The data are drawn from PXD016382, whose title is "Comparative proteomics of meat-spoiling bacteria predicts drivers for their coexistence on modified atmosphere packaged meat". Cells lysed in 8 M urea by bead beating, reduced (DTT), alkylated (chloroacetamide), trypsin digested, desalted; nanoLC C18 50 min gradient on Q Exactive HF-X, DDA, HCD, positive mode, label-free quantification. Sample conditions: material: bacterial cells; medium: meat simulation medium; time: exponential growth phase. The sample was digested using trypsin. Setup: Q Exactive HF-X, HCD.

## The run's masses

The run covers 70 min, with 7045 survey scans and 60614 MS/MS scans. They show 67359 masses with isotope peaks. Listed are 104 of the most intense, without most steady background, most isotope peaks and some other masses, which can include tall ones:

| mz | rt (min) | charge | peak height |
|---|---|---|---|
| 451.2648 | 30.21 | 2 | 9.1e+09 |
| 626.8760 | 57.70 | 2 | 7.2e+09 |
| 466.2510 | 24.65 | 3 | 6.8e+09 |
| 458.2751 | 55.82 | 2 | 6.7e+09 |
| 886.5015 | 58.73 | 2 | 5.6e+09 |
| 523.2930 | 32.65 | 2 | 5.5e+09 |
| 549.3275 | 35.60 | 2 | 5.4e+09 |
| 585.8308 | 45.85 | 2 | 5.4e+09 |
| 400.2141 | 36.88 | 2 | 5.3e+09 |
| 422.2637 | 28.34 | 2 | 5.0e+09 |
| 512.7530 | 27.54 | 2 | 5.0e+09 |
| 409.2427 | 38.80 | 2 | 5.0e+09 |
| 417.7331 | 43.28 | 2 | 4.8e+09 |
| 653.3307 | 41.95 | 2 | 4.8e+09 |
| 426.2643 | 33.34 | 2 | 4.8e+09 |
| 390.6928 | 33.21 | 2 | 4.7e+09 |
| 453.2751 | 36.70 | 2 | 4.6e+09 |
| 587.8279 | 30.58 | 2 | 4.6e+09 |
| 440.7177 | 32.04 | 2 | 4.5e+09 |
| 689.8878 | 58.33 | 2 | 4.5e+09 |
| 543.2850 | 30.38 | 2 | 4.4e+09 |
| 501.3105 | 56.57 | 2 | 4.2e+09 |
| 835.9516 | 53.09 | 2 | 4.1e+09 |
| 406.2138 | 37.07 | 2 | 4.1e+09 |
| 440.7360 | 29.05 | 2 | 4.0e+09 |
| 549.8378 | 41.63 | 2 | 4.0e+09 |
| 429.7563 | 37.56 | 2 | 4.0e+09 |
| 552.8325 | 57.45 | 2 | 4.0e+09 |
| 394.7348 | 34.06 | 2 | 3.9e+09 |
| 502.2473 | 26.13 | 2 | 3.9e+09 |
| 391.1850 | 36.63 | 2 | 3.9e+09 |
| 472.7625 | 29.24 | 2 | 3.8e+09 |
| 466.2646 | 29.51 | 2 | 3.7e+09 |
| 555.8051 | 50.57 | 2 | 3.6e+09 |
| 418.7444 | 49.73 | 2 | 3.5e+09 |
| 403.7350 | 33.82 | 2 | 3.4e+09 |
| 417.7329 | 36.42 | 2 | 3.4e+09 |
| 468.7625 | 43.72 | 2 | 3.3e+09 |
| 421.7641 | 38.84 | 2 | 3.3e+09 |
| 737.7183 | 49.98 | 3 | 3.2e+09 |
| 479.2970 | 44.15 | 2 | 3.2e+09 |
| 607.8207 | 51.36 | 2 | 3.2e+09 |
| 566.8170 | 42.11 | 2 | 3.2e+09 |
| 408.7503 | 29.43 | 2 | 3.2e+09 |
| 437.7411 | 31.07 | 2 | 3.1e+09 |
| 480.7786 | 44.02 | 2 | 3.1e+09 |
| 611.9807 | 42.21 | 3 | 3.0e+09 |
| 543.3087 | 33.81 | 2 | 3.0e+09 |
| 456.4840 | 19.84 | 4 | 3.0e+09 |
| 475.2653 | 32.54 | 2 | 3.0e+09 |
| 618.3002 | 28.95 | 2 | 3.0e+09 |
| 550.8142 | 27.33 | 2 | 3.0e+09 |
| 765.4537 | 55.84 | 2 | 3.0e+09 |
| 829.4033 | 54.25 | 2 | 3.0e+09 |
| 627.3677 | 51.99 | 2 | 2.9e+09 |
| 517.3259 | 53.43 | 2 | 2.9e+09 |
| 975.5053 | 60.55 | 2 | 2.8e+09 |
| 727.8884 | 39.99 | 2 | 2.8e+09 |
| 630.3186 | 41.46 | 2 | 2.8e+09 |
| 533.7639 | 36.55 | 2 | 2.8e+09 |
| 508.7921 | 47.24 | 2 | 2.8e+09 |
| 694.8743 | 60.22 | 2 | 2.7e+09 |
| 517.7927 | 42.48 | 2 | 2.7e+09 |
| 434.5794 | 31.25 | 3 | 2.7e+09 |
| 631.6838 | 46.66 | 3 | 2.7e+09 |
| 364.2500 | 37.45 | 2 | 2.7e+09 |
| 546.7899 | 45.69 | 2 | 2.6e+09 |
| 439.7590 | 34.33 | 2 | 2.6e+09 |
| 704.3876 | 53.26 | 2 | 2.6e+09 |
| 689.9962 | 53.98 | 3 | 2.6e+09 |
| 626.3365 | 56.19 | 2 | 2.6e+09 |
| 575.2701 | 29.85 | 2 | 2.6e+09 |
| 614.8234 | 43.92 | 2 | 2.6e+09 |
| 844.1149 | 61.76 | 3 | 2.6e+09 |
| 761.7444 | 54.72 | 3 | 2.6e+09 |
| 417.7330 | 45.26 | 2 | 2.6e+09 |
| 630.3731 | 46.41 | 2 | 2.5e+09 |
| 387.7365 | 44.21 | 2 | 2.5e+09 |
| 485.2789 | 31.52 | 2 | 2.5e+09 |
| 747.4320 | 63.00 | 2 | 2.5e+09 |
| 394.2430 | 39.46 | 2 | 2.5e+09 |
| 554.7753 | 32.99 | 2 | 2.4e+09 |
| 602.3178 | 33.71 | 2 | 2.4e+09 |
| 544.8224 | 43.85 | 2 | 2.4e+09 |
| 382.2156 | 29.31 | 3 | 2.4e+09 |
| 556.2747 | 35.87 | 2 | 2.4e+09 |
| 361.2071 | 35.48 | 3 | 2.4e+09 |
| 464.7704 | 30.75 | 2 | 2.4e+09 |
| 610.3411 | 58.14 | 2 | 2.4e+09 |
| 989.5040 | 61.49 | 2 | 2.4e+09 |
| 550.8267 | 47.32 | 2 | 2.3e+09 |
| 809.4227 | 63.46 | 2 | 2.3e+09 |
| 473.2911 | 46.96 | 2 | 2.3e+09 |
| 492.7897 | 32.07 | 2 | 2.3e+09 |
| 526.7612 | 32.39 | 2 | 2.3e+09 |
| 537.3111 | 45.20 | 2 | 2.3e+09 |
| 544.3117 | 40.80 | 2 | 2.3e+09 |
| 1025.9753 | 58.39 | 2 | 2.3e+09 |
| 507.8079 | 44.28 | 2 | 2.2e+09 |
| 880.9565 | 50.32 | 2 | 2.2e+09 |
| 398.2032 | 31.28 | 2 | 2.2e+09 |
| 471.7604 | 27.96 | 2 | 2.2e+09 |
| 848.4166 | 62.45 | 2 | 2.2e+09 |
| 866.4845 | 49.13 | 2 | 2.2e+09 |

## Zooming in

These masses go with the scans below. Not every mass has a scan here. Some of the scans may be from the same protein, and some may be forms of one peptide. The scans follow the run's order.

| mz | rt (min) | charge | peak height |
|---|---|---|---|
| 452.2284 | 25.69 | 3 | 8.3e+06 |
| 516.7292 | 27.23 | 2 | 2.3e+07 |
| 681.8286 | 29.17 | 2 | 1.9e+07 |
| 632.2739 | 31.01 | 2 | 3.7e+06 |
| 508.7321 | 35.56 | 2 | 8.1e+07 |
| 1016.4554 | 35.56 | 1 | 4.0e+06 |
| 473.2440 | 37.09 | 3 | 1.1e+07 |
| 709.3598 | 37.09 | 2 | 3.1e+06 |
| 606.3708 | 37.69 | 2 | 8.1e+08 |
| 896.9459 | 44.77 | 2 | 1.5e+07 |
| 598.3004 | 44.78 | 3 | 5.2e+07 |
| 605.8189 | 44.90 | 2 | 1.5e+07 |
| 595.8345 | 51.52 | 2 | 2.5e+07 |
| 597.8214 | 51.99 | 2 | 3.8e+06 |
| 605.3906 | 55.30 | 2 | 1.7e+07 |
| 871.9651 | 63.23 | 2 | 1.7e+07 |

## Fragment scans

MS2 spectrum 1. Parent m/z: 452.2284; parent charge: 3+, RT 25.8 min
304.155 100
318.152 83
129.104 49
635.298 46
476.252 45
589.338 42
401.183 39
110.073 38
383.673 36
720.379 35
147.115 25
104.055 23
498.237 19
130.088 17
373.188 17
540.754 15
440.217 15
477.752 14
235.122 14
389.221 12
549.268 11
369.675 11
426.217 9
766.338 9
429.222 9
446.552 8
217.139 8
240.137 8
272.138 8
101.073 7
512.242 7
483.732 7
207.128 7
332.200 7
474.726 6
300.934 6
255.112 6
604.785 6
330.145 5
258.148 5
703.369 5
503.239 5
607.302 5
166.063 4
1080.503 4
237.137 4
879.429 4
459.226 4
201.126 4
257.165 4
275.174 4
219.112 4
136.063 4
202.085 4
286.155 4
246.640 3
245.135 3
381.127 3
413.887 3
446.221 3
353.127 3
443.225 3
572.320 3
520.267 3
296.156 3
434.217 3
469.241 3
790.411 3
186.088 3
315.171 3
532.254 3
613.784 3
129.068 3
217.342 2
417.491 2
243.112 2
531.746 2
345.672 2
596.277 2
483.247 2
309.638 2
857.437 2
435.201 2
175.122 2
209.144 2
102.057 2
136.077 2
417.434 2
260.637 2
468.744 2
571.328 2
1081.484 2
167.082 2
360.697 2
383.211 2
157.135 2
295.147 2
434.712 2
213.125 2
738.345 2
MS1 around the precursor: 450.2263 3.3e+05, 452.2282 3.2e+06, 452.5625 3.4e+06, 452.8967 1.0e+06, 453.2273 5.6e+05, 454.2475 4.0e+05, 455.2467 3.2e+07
Match: DREPHMLSGGQK, 99%
Ion assignments:
101.073: immonium Q
102.057: immonium E
104.055: immonium M
110.073: immonium H
129.104: y1-18
130.088: y1-17
147.115: y1
186.088: int GQ
201.126: int LS
202.085: int SGG
207.128: int PH-28
217.139: int ML-28
235.122: int PH
243.112: int GGQ
245.135: int ML
255.112: b2-17
257.165: y2-18
258.148: y2-17
272.138: b2
275.174: y2
286.155: int RE
309.638: b5-17^2
315.171: y3-17
318.152: b5^2
330.145: int SGGQ
332.200: y3
360.697: y7^2
373.188: a3
383.211: int REP
383.673: b6^2
389.221: y4
401.183: b3
413.887: y11^3
429.222: y8^2
440.217: b7^2
446.221: prec-18^3
446.552: prec-17^3
459.226: y5-17
468.744: y9-18^2
469.241: y9-17^2
474.726: b8-18^2
476.252: y5
477.752: y9^2
483.732: b8^2
498.237: b4
503.239: b9-18^2
512.242: b9^2
520.267: int REPH
531.746: b10-18^2
540.754: b10^2
571.328: y6-18
589.338: y6
596.277: b11-17^2
604.785: b11^2
607.302: a5
635.298: b5
720.379: y7
738.345: a6
766.338: b6
857.437: y8
879.429: b7
1080.503: b10

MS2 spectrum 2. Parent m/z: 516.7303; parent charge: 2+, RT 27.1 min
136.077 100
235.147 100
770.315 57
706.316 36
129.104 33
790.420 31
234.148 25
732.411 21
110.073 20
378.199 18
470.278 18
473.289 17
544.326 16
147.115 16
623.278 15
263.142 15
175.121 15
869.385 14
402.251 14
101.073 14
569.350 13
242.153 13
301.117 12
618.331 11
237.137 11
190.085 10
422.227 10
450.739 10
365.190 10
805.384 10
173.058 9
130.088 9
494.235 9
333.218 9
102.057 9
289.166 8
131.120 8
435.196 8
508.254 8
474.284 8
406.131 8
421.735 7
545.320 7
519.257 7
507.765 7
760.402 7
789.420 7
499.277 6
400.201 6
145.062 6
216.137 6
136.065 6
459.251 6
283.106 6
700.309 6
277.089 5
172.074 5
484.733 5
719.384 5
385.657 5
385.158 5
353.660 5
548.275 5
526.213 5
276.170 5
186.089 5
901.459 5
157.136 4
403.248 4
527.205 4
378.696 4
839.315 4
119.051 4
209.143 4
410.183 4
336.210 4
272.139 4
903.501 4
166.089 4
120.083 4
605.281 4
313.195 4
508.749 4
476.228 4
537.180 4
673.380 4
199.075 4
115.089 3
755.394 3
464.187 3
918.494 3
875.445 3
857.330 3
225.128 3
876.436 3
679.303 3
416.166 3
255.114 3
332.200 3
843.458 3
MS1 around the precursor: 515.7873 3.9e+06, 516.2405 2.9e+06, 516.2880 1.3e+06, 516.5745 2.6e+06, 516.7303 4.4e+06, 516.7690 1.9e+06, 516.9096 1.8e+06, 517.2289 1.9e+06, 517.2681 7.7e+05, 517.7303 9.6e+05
Match: YVM[Oxidation]EEMSK, 99%
Ion assignments:
102.057: immonium E
129.104: y1-18
130.088: y1-17
136.077: immonium Y
147.115: y1
216.137: y2-18
234.148: y2
235.147: a2
263.142: b2
353.660: y6-64^2
365.190: y3
385.657: y6^2
406.131: int M[Oxidation]EE
410.183: b3
435.196: y7^2
476.228: y4-18
484.733: prec-64^2
494.235: y4
623.278: y5
706.316: y6-64
770.315: y6
805.384: y7-64
869.385: y7

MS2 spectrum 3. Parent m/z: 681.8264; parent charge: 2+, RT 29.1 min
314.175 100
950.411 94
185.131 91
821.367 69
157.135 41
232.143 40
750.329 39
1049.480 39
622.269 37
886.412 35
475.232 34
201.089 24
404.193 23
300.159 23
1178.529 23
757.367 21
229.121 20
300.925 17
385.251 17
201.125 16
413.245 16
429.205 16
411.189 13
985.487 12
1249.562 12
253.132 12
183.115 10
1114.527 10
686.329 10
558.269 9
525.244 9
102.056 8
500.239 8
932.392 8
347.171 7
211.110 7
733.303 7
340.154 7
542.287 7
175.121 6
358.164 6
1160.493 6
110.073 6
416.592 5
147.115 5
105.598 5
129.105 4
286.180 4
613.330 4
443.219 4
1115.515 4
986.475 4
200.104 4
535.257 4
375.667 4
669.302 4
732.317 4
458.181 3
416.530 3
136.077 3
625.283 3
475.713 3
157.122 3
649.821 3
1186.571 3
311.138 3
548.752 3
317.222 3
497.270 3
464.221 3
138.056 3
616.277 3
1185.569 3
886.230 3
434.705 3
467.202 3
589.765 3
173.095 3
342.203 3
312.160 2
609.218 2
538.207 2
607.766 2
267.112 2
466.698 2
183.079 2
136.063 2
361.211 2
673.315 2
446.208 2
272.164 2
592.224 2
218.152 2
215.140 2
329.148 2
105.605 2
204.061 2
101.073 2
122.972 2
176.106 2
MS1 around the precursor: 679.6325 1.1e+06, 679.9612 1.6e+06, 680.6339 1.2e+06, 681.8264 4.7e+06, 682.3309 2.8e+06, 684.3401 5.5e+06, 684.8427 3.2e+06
Match: IAEVEAQM[Oxidation]AGDGR, 99%
Ion assignments:
101.073: immonium Q
102.056: immonium E
157.135: a2
173.095: int AE-28
175.121: y1
183.079: int AE-18
185.131: b2
200.104: int AQ
201.089: int AE
201.125: int EV-28
211.110: int EV-18
229.121: int EV
232.143: y2
286.180: a3
300.159: int AEV
311.138: int EAQ-18
314.175: b3
329.148: int EAQ
340.154: int EVE-18
347.171: y3
358.164: int EVE
375.667: y7^2
385.251: a4
404.193: y4
411.189: y8^2
413.245: b4
429.205: int AEVE
475.232: y5
475.713: y9^2
525.244: y10^2
542.287: b5
558.269: y6-64
589.765: y11^2
613.330: b6
616.277: y12-18^2
622.269: y6
625.283: y12^2
673.315: prec-17^2
686.329: y7-64
732.317: y7-18
733.303: y7-17
750.329: y7
757.367: y8-64
821.367: y8
886.412: y9-64
932.392: y9-18
950.411: y9
985.487: y10-64
1049.480: y10
1114.527: y11-64
1178.529: y11
1185.569: y12-64
1186.571: y12-64+i
1249.562: y12

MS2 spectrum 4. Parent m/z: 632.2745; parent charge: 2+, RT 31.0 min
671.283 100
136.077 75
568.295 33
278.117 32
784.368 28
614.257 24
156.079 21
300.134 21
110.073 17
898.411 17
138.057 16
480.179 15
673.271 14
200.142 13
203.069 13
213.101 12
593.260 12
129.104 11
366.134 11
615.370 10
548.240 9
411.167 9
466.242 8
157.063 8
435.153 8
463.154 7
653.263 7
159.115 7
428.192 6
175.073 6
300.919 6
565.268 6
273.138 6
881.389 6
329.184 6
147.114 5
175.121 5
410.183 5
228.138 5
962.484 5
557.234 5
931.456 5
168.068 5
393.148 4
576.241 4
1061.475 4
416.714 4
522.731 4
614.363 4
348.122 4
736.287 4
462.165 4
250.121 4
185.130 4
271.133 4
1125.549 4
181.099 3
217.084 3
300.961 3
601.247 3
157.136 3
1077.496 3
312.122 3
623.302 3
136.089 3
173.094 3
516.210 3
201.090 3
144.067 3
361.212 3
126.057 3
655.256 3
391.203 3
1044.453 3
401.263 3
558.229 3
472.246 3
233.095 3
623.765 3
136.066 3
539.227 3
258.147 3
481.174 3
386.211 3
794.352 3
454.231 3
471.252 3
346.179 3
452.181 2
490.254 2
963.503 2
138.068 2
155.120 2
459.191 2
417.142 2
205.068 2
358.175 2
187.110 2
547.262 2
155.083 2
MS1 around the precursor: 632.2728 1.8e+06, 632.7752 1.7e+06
Match: SDYNLGGEQSGH, 99%
Ion assignments:
110.073: immonium H
136.077: immonium Y
138.068: y1-18
156.079: y1
175.073: a2
200.142: int NL-28
203.069: b2
213.101: y2
228.138: int NL
250.121: int YN-28
278.117: int YN
300.134: y3
348.122: b3-18
366.134: b3
391.203: int YNL
393.148: int DYN
410.183: y4-18
411.167: y4-17
428.192: y4
452.181: a4
462.165: b4-18
463.154: b4-17
480.179: b4
522.731: y10-17^2
539.227: y5-18
557.234: y5
565.268: a5
576.241: b5-17
593.260: b5
614.257: y6
623.765: prec-17^2
671.283: y7
784.368: y8
881.389: y9-17
898.411: y9
1044.453: y10-17
1061.475: y10

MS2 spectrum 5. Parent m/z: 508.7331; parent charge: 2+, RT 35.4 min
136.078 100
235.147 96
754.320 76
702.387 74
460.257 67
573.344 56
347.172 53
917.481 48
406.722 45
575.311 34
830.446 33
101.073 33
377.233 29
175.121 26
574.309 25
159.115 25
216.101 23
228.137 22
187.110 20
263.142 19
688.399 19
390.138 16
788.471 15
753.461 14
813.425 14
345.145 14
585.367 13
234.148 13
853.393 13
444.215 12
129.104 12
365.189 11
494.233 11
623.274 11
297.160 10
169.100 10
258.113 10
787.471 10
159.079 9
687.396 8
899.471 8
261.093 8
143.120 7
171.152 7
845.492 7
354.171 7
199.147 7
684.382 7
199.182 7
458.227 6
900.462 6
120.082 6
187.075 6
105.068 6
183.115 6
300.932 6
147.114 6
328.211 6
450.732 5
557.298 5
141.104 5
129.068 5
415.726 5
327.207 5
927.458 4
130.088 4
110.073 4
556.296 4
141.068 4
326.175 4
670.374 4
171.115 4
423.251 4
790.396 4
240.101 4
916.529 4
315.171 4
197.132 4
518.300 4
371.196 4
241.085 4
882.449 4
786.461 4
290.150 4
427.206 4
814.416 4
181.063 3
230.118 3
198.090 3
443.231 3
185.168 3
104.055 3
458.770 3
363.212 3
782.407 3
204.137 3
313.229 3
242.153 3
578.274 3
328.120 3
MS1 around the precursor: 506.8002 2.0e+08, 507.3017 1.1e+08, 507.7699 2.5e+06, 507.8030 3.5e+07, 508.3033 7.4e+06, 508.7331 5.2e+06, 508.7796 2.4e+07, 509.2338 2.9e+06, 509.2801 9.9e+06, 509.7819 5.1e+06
Compared with scan 2, this peptide measures about 15.99 Da lighter. Shared peaks include scan 2's b2, y1, y2, y3, y4 and y5. Shifted by that mass: scan 2's y6 to 754.320, y7 to 853.393.
Match: YVMEEMSK, 99%
Ion assignments:
104.055: immonium M
129.104: y1-18
130.088: y1-17
136.078: immonium Y
147.114: y1
234.148: y2
235.147: a2
263.142: b2
365.189: y3
390.138: int MEE
494.233: y4
623.274: y5
754.320: y6
853.393: y7
Likely interfering peptide: VSQEILGDR, 2+, precursor 508.78. Ions: y1 175.121, b2 187.110, y2 290.150, b3 315.171, y3 347.172, b4 444.215, y4 460.257, b5 557.298, y5 573.344, y6 702.387, y7 830.446, y8 917.481

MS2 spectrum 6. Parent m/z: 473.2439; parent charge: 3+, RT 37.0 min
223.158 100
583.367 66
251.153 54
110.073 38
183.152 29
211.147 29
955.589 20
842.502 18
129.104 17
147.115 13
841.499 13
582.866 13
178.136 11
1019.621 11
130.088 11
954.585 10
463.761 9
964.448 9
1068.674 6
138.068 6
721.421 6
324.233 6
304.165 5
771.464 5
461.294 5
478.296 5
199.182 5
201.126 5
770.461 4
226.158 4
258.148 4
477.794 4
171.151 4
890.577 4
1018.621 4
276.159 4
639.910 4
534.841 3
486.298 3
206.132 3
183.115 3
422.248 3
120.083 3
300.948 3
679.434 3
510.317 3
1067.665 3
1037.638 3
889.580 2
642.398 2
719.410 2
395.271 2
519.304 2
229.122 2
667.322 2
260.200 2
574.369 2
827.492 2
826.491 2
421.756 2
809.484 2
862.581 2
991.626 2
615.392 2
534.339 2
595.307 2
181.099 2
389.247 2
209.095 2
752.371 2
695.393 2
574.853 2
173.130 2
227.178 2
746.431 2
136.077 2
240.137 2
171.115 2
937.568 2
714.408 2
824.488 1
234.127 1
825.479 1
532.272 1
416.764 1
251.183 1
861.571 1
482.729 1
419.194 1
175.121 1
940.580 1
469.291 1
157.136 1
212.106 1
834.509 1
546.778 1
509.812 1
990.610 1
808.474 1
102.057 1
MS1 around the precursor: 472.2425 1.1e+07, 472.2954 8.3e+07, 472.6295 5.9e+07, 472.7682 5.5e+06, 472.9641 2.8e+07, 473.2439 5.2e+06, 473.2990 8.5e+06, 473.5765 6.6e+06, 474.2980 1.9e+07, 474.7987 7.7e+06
Match: LDPKPDGYLDER, 90%
Ion assignments:
102.057: immonium E
136.077: immonium Y
175.121: y1
201.126: a2
229.122: b2
304.165: y2
419.194: y3
482.729: y8^2
532.272: y4
546.778: y9^2
595.307: y10^2
752.371: y6
964.448: y8
Likely interfering peptide: HIPLIAQRPIEK, 3+, precursor 472.30. Ions: y1 147.115, b2 251.153, y2 276.159, y3 389.247, b4 461.294, y4 486.298, y5 642.398, y6 770.461, y7 841.499, y8 954.585, y9 1067.665

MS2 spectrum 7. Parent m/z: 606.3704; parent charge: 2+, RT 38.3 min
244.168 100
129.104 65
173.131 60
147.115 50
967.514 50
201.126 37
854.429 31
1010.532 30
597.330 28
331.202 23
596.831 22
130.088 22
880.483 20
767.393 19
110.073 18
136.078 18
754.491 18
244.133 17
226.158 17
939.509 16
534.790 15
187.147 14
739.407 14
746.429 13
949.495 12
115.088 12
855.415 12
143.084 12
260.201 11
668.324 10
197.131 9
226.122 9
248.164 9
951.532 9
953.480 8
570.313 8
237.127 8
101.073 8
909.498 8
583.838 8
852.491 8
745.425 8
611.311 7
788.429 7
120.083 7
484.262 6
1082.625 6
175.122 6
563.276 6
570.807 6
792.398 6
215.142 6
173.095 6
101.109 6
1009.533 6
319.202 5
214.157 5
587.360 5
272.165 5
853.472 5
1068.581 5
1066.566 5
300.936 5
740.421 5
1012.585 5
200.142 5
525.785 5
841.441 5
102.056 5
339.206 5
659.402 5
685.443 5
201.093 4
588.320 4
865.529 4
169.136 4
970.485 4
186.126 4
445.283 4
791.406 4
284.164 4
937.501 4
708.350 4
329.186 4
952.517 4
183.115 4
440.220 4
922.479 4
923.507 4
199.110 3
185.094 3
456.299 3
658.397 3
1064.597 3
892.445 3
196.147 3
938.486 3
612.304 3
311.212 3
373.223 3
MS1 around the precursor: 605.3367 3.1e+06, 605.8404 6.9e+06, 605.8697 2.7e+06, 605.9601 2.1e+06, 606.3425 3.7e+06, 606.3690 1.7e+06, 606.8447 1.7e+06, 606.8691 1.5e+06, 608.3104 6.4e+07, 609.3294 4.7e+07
Match: no reliable match

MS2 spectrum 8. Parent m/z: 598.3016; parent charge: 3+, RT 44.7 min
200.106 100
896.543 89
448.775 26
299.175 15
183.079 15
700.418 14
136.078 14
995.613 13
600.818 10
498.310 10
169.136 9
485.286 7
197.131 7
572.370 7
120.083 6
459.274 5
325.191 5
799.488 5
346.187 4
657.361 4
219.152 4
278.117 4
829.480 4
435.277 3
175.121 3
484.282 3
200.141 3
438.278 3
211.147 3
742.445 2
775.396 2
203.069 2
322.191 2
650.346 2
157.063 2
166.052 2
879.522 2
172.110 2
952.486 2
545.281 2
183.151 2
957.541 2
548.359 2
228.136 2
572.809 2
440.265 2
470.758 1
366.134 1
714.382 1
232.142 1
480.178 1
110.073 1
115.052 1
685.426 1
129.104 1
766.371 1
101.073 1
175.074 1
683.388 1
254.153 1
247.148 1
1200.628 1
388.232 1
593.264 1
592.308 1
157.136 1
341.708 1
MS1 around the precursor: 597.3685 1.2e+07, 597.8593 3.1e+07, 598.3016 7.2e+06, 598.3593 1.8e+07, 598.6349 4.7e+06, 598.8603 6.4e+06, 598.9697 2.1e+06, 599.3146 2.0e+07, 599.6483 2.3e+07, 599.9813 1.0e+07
Compared with scan 4, this peptide measures about 529.35 Da heavier. Shared peaks include that scan's b2, b3, b4 and b5. Shifted by that mass: that scan's y1 to 685.426 (y5 here), y2 to 742.445 (y6 here), y3 to 829.480 (y7 here), y4 to 957.541 (y8 here), y7 to 1200.628 (y11 here).
Match: SDYNLGGEQSGHIIFR, 90%
Ion assignments:
101.073: immonium Q
110.073: immonium H
120.083: immonium F
136.078: immonium Y
175.074: a2
175.121: y1
203.069: b2
322.191: y2
366.134: b3
435.277: y3
470.758: y8-17^2
480.178: b4
548.359: y4
592.308: y11-17^2
593.264: b5
600.818: y11^2
657.361: y12^2
685.426: y5
714.382: y13^2
742.445: y6
829.480: y7
957.541: y8
1200.628: y11

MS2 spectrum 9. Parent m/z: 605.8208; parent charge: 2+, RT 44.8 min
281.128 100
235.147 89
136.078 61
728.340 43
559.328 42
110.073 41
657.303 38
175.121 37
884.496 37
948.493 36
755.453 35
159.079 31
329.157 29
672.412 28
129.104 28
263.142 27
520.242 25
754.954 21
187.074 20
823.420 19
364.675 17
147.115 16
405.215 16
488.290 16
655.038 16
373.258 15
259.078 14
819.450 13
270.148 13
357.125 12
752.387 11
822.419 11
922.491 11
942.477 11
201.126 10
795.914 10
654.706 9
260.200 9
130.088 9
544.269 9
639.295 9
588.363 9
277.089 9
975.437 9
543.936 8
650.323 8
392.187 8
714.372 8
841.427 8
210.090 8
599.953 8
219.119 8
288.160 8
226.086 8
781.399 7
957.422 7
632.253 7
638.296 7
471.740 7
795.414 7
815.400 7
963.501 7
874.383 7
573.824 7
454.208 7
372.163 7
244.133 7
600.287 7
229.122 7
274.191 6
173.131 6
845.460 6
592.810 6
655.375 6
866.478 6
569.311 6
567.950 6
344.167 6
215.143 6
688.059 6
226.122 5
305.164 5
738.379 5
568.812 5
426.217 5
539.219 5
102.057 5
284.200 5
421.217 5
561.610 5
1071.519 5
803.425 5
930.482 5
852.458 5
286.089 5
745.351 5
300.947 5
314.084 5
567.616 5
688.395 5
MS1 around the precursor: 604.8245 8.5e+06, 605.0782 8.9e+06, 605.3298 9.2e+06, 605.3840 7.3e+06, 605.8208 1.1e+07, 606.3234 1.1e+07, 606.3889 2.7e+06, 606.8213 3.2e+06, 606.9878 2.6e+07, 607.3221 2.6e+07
Match: YVEM[Oxidation]IADVVR, 99%
Ion assignments:
102.057: immonium E
136.078: immonium Y
175.121: y1
235.147: a2
263.142: b2
274.191: y2
373.258: y3
392.187: b3
488.290: y4
539.219: b4
559.328: y5
672.412: y6
755.453: y7-64
819.450: y7
884.496: y8-64
930.482: y8-18
948.493: y8

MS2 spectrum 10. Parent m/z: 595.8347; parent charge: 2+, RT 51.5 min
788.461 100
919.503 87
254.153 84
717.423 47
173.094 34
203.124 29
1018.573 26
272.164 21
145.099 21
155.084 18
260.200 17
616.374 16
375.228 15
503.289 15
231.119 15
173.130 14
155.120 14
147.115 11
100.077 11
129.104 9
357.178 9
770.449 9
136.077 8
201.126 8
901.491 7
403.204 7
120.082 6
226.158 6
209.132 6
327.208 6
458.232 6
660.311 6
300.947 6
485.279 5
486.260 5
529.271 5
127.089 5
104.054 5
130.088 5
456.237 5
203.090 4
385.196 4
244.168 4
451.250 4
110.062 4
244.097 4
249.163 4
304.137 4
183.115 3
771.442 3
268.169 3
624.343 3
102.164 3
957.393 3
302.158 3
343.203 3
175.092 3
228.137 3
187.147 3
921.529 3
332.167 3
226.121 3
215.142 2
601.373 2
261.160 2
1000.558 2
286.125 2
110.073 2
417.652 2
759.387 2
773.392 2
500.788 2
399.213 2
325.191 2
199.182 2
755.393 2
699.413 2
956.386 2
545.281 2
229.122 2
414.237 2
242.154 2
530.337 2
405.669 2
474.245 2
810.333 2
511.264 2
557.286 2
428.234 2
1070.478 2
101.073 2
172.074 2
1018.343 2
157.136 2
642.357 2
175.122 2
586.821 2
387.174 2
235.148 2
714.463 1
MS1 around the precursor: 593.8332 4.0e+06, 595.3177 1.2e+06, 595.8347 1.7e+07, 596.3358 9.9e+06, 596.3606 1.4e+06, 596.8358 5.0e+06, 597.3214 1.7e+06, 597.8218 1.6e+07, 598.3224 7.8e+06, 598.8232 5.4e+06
Match: ATVMATLQN[Deamidated]LK, 99%
Ion assignments:
101.073: immonium Q
104.054: immonium M
129.104: y1-18
130.088: y1-17
145.099: a2
147.115: y1
155.084: b2-18
173.094: b2
173.130: int TV-28
183.115: int TV-18
187.147: int TL-28
201.126: int TV
203.124: int VM-28
215.142: int TL
229.122: int N[Deamidated]L
231.119: int VM
242.154: int LQ
244.097: int QN[Deamidated]
244.168: a3
254.153: b3-18
260.200: y2
272.164: b3
286.125: int MAT-18
302.158: int VMA
304.137: int MAT
325.191: int TLQ-18
332.167: int TVM
343.203: int TLQ
375.228: y3
385.196: b4-18
403.204: b4
414.237: int ATLQ
451.250: y8-18^2
456.237: b5-18
458.232: int TLQN[Deamidated]
474.245: b5
485.279: y4-18
486.260: y4-17
500.788: y9-18^2
503.289: y4
557.286: b6-18
616.374: y5
699.413: y6-18
717.423: y6
770.449: y7-18
788.461: y7
901.491: y8-18
919.503: y8
1000.558: y9-18
1018.573: y9

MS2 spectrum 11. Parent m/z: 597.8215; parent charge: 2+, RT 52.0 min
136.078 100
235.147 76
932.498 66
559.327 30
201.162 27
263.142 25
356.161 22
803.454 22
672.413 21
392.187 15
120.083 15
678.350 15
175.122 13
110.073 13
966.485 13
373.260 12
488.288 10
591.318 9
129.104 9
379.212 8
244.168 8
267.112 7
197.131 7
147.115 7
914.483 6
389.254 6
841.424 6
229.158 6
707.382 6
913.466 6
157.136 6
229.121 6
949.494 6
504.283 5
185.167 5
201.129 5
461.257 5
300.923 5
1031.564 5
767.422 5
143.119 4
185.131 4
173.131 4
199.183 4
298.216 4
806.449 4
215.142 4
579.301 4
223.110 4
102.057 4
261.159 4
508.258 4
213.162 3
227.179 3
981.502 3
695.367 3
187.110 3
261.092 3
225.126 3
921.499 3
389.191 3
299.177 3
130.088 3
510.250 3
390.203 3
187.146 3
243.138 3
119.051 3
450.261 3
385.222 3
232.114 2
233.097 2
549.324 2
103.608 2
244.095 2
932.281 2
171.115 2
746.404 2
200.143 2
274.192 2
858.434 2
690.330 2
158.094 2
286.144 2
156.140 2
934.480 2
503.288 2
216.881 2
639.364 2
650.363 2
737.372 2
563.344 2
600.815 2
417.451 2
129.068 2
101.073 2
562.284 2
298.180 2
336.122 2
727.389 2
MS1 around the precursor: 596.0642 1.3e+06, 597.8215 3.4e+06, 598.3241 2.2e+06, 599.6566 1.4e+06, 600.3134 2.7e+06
Against scan 9, this peptide measures about 16.00 Da lighter. The peaks in common include that scan's b2, b3, y1, y2, y3, y4, y5 and y6. Shifted by that mass: that scan's y7 to 803.454, y8 to 932.498.
Match: YVEMIADVVR, 99%
Ion assignments:
102.057: immonium E
136.078: immonium Y
157.136: int IA-28
158.094: y1-17
175.122: y1
185.131: int IA
229.121: int VE
233.097: int EM-28
235.147: a2
261.092: int EM
263.142: b2
274.192: y2
286.144: int ADV
373.260: y3
392.187: b3
488.288: y4
559.327: y5
672.413: y6
803.454: y7
914.483: y8-18
932.498: y8
1031.564: y9

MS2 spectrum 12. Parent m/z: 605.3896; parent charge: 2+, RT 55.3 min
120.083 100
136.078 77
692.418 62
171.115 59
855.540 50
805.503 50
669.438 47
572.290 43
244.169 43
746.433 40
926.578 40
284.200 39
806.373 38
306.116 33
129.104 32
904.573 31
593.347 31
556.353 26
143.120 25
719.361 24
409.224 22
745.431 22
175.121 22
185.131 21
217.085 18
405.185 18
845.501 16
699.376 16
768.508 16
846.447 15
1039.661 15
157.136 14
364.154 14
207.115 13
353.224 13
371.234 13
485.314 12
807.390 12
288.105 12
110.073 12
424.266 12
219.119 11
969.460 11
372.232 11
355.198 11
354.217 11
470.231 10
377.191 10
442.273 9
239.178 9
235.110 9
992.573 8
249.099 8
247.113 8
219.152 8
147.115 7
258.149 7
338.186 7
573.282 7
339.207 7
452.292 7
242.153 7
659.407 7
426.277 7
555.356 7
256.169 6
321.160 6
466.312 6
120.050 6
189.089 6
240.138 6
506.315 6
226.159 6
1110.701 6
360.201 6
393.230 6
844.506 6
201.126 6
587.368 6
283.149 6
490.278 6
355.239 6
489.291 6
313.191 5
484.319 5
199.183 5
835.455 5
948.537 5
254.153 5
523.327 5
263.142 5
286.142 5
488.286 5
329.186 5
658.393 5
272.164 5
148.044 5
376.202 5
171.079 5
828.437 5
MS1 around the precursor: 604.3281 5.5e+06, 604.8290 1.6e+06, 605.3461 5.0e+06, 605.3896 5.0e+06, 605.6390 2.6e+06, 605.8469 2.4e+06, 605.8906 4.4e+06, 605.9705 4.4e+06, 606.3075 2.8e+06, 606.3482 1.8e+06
Match: VALASVLALQPK, 99%
Ion assignments:
129.104: y1-18
143.120: a2
147.115: y1
171.115: b2
226.159: y2-18
240.138: int ASV-18
244.169: y2
254.153: int LAS-18
256.169: int ALA
258.149: int ASV
272.164: int LAS
284.200: b3
313.191: int ALQ
339.207: int LQP
354.217: y3-18
355.239: b4
371.234: int LASV
372.232: y3
424.266: b5-18
426.277: int LALQ
442.273: b5
485.314: y4
523.327: b6-18
556.353: y5
669.438: y6
768.508: y7
855.540: y8
926.578: y9
1039.661: y10
1110.701: y11
Likely interfering peptide: KTPSLGDFYSFYAYR, 3+, precursor 605.64. Ions: y1 175.121, y2 338.186, y3 409.224, y4 572.290, b7 699.376, y5 719.361, b8 846.447, y7 969.460

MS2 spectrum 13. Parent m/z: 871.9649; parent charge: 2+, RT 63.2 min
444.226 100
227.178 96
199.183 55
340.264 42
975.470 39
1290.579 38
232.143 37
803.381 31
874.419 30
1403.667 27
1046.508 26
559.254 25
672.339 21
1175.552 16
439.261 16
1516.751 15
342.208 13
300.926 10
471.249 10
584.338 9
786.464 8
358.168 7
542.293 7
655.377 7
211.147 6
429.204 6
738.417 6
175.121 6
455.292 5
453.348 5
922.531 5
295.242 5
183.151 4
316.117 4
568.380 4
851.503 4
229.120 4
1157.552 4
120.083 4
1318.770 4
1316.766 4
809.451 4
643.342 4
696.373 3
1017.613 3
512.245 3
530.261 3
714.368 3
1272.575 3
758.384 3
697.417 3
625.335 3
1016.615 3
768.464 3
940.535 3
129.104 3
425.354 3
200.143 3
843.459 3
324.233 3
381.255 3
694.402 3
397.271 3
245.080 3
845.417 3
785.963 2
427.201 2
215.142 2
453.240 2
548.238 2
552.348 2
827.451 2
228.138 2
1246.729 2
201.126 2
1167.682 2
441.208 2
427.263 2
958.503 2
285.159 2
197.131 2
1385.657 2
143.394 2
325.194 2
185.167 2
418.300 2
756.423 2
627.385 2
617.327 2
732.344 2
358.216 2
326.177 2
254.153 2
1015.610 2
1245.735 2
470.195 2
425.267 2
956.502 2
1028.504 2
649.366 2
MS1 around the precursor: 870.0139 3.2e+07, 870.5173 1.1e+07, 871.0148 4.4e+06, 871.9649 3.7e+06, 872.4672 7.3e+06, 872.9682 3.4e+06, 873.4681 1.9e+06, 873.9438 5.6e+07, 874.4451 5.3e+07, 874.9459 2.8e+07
Match: IIILDEATAMLDPDGR, 99%
Ion assignments:
175.121: y1
199.183: a2
201.126: int LD-28
227.178: b2
229.120: int LD
232.143: y2
245.080: int DE
316.117: int DEA
326.177: int LDP
340.264: b3
342.208: int ILD
358.168: int LDE
425.354: a4
427.201: y4-17
429.204: y8-17^2
444.226: y4
453.348: b4
455.292: int IILD
471.249: int ILDE
559.254: y5
568.380: b5
672.339: y6
697.417: b6
768.464: b7
803.381: y7
851.503: b8-18
874.419: y8
922.531: b9-18
975.470: y9
1028.504: y10-18
1046.508: y10
1175.552: y11
1272.575: y12-18
1290.579: y12
1385.657: y13-18
1403.667: y13
1516.751: y14

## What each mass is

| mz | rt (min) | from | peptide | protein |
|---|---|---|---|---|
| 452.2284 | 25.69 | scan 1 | DREPHMLSGGQK | Energy-coupling factor transporter ATPase (A0AB35G0A7) |
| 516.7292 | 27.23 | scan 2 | YVM[Oxidation]EEMSK | glmM |
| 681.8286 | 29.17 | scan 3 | IAEVEAQM[Oxidation]AGDGR | glmM |
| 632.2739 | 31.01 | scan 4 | SDYNLGGEQSGH | glmM |
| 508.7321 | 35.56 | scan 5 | YVMEEMSK | glmM |
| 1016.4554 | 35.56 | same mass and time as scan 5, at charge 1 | YVMEEMSK | glmM |
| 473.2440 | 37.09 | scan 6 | LDPKPDGYLDER | Energy-coupling factor transporter ATPase (A0AB35G0A7) |
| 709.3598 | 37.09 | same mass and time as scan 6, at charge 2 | LDPKPDGYLDER | Energy-coupling factor transporter ATPase (A0AB35G0A7) |
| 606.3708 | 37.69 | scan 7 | no label | - |
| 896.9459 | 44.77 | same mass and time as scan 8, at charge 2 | SDYNLGGEQSGHIIFR | glmM |
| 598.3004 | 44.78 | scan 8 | SDYNLGGEQSGHIIFR | glmM |
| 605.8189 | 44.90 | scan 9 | YVEM[Oxidation]IADVVR | glmM |
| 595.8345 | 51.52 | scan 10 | ATVMATLQN[Deamidated]LK | Energy-coupling factor transporter ATPase (A0AB35G0A7) |
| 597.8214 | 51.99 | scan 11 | YVEMIADVVR | glmM |
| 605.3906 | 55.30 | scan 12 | VALASVLALQPK | Energy-coupling factor transporter ATPase (A0AB35G0A7) |
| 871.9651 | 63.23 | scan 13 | IIILDEATAMLDPDGR | Energy-coupling factor transporter ATPase (A0AB35G0A7) |

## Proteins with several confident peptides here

- Scans 1, 6, 10, 12 and 13: 5 peptides of Energy-coupling factor transporter ATPase (KII88_06455, A0AB35G0A7). These scans cover residues 133-144, 147-185 and 251-262 of its 273 residues.
- Scans 2, 3, 4, 5, 8, 9 and 11: 5 peptides of Phosphoglucosamine mutase (glmM, A0A9Q3T0D0). These scans cover residues 317-340, 401-413 and 440-449 of its 454 residues.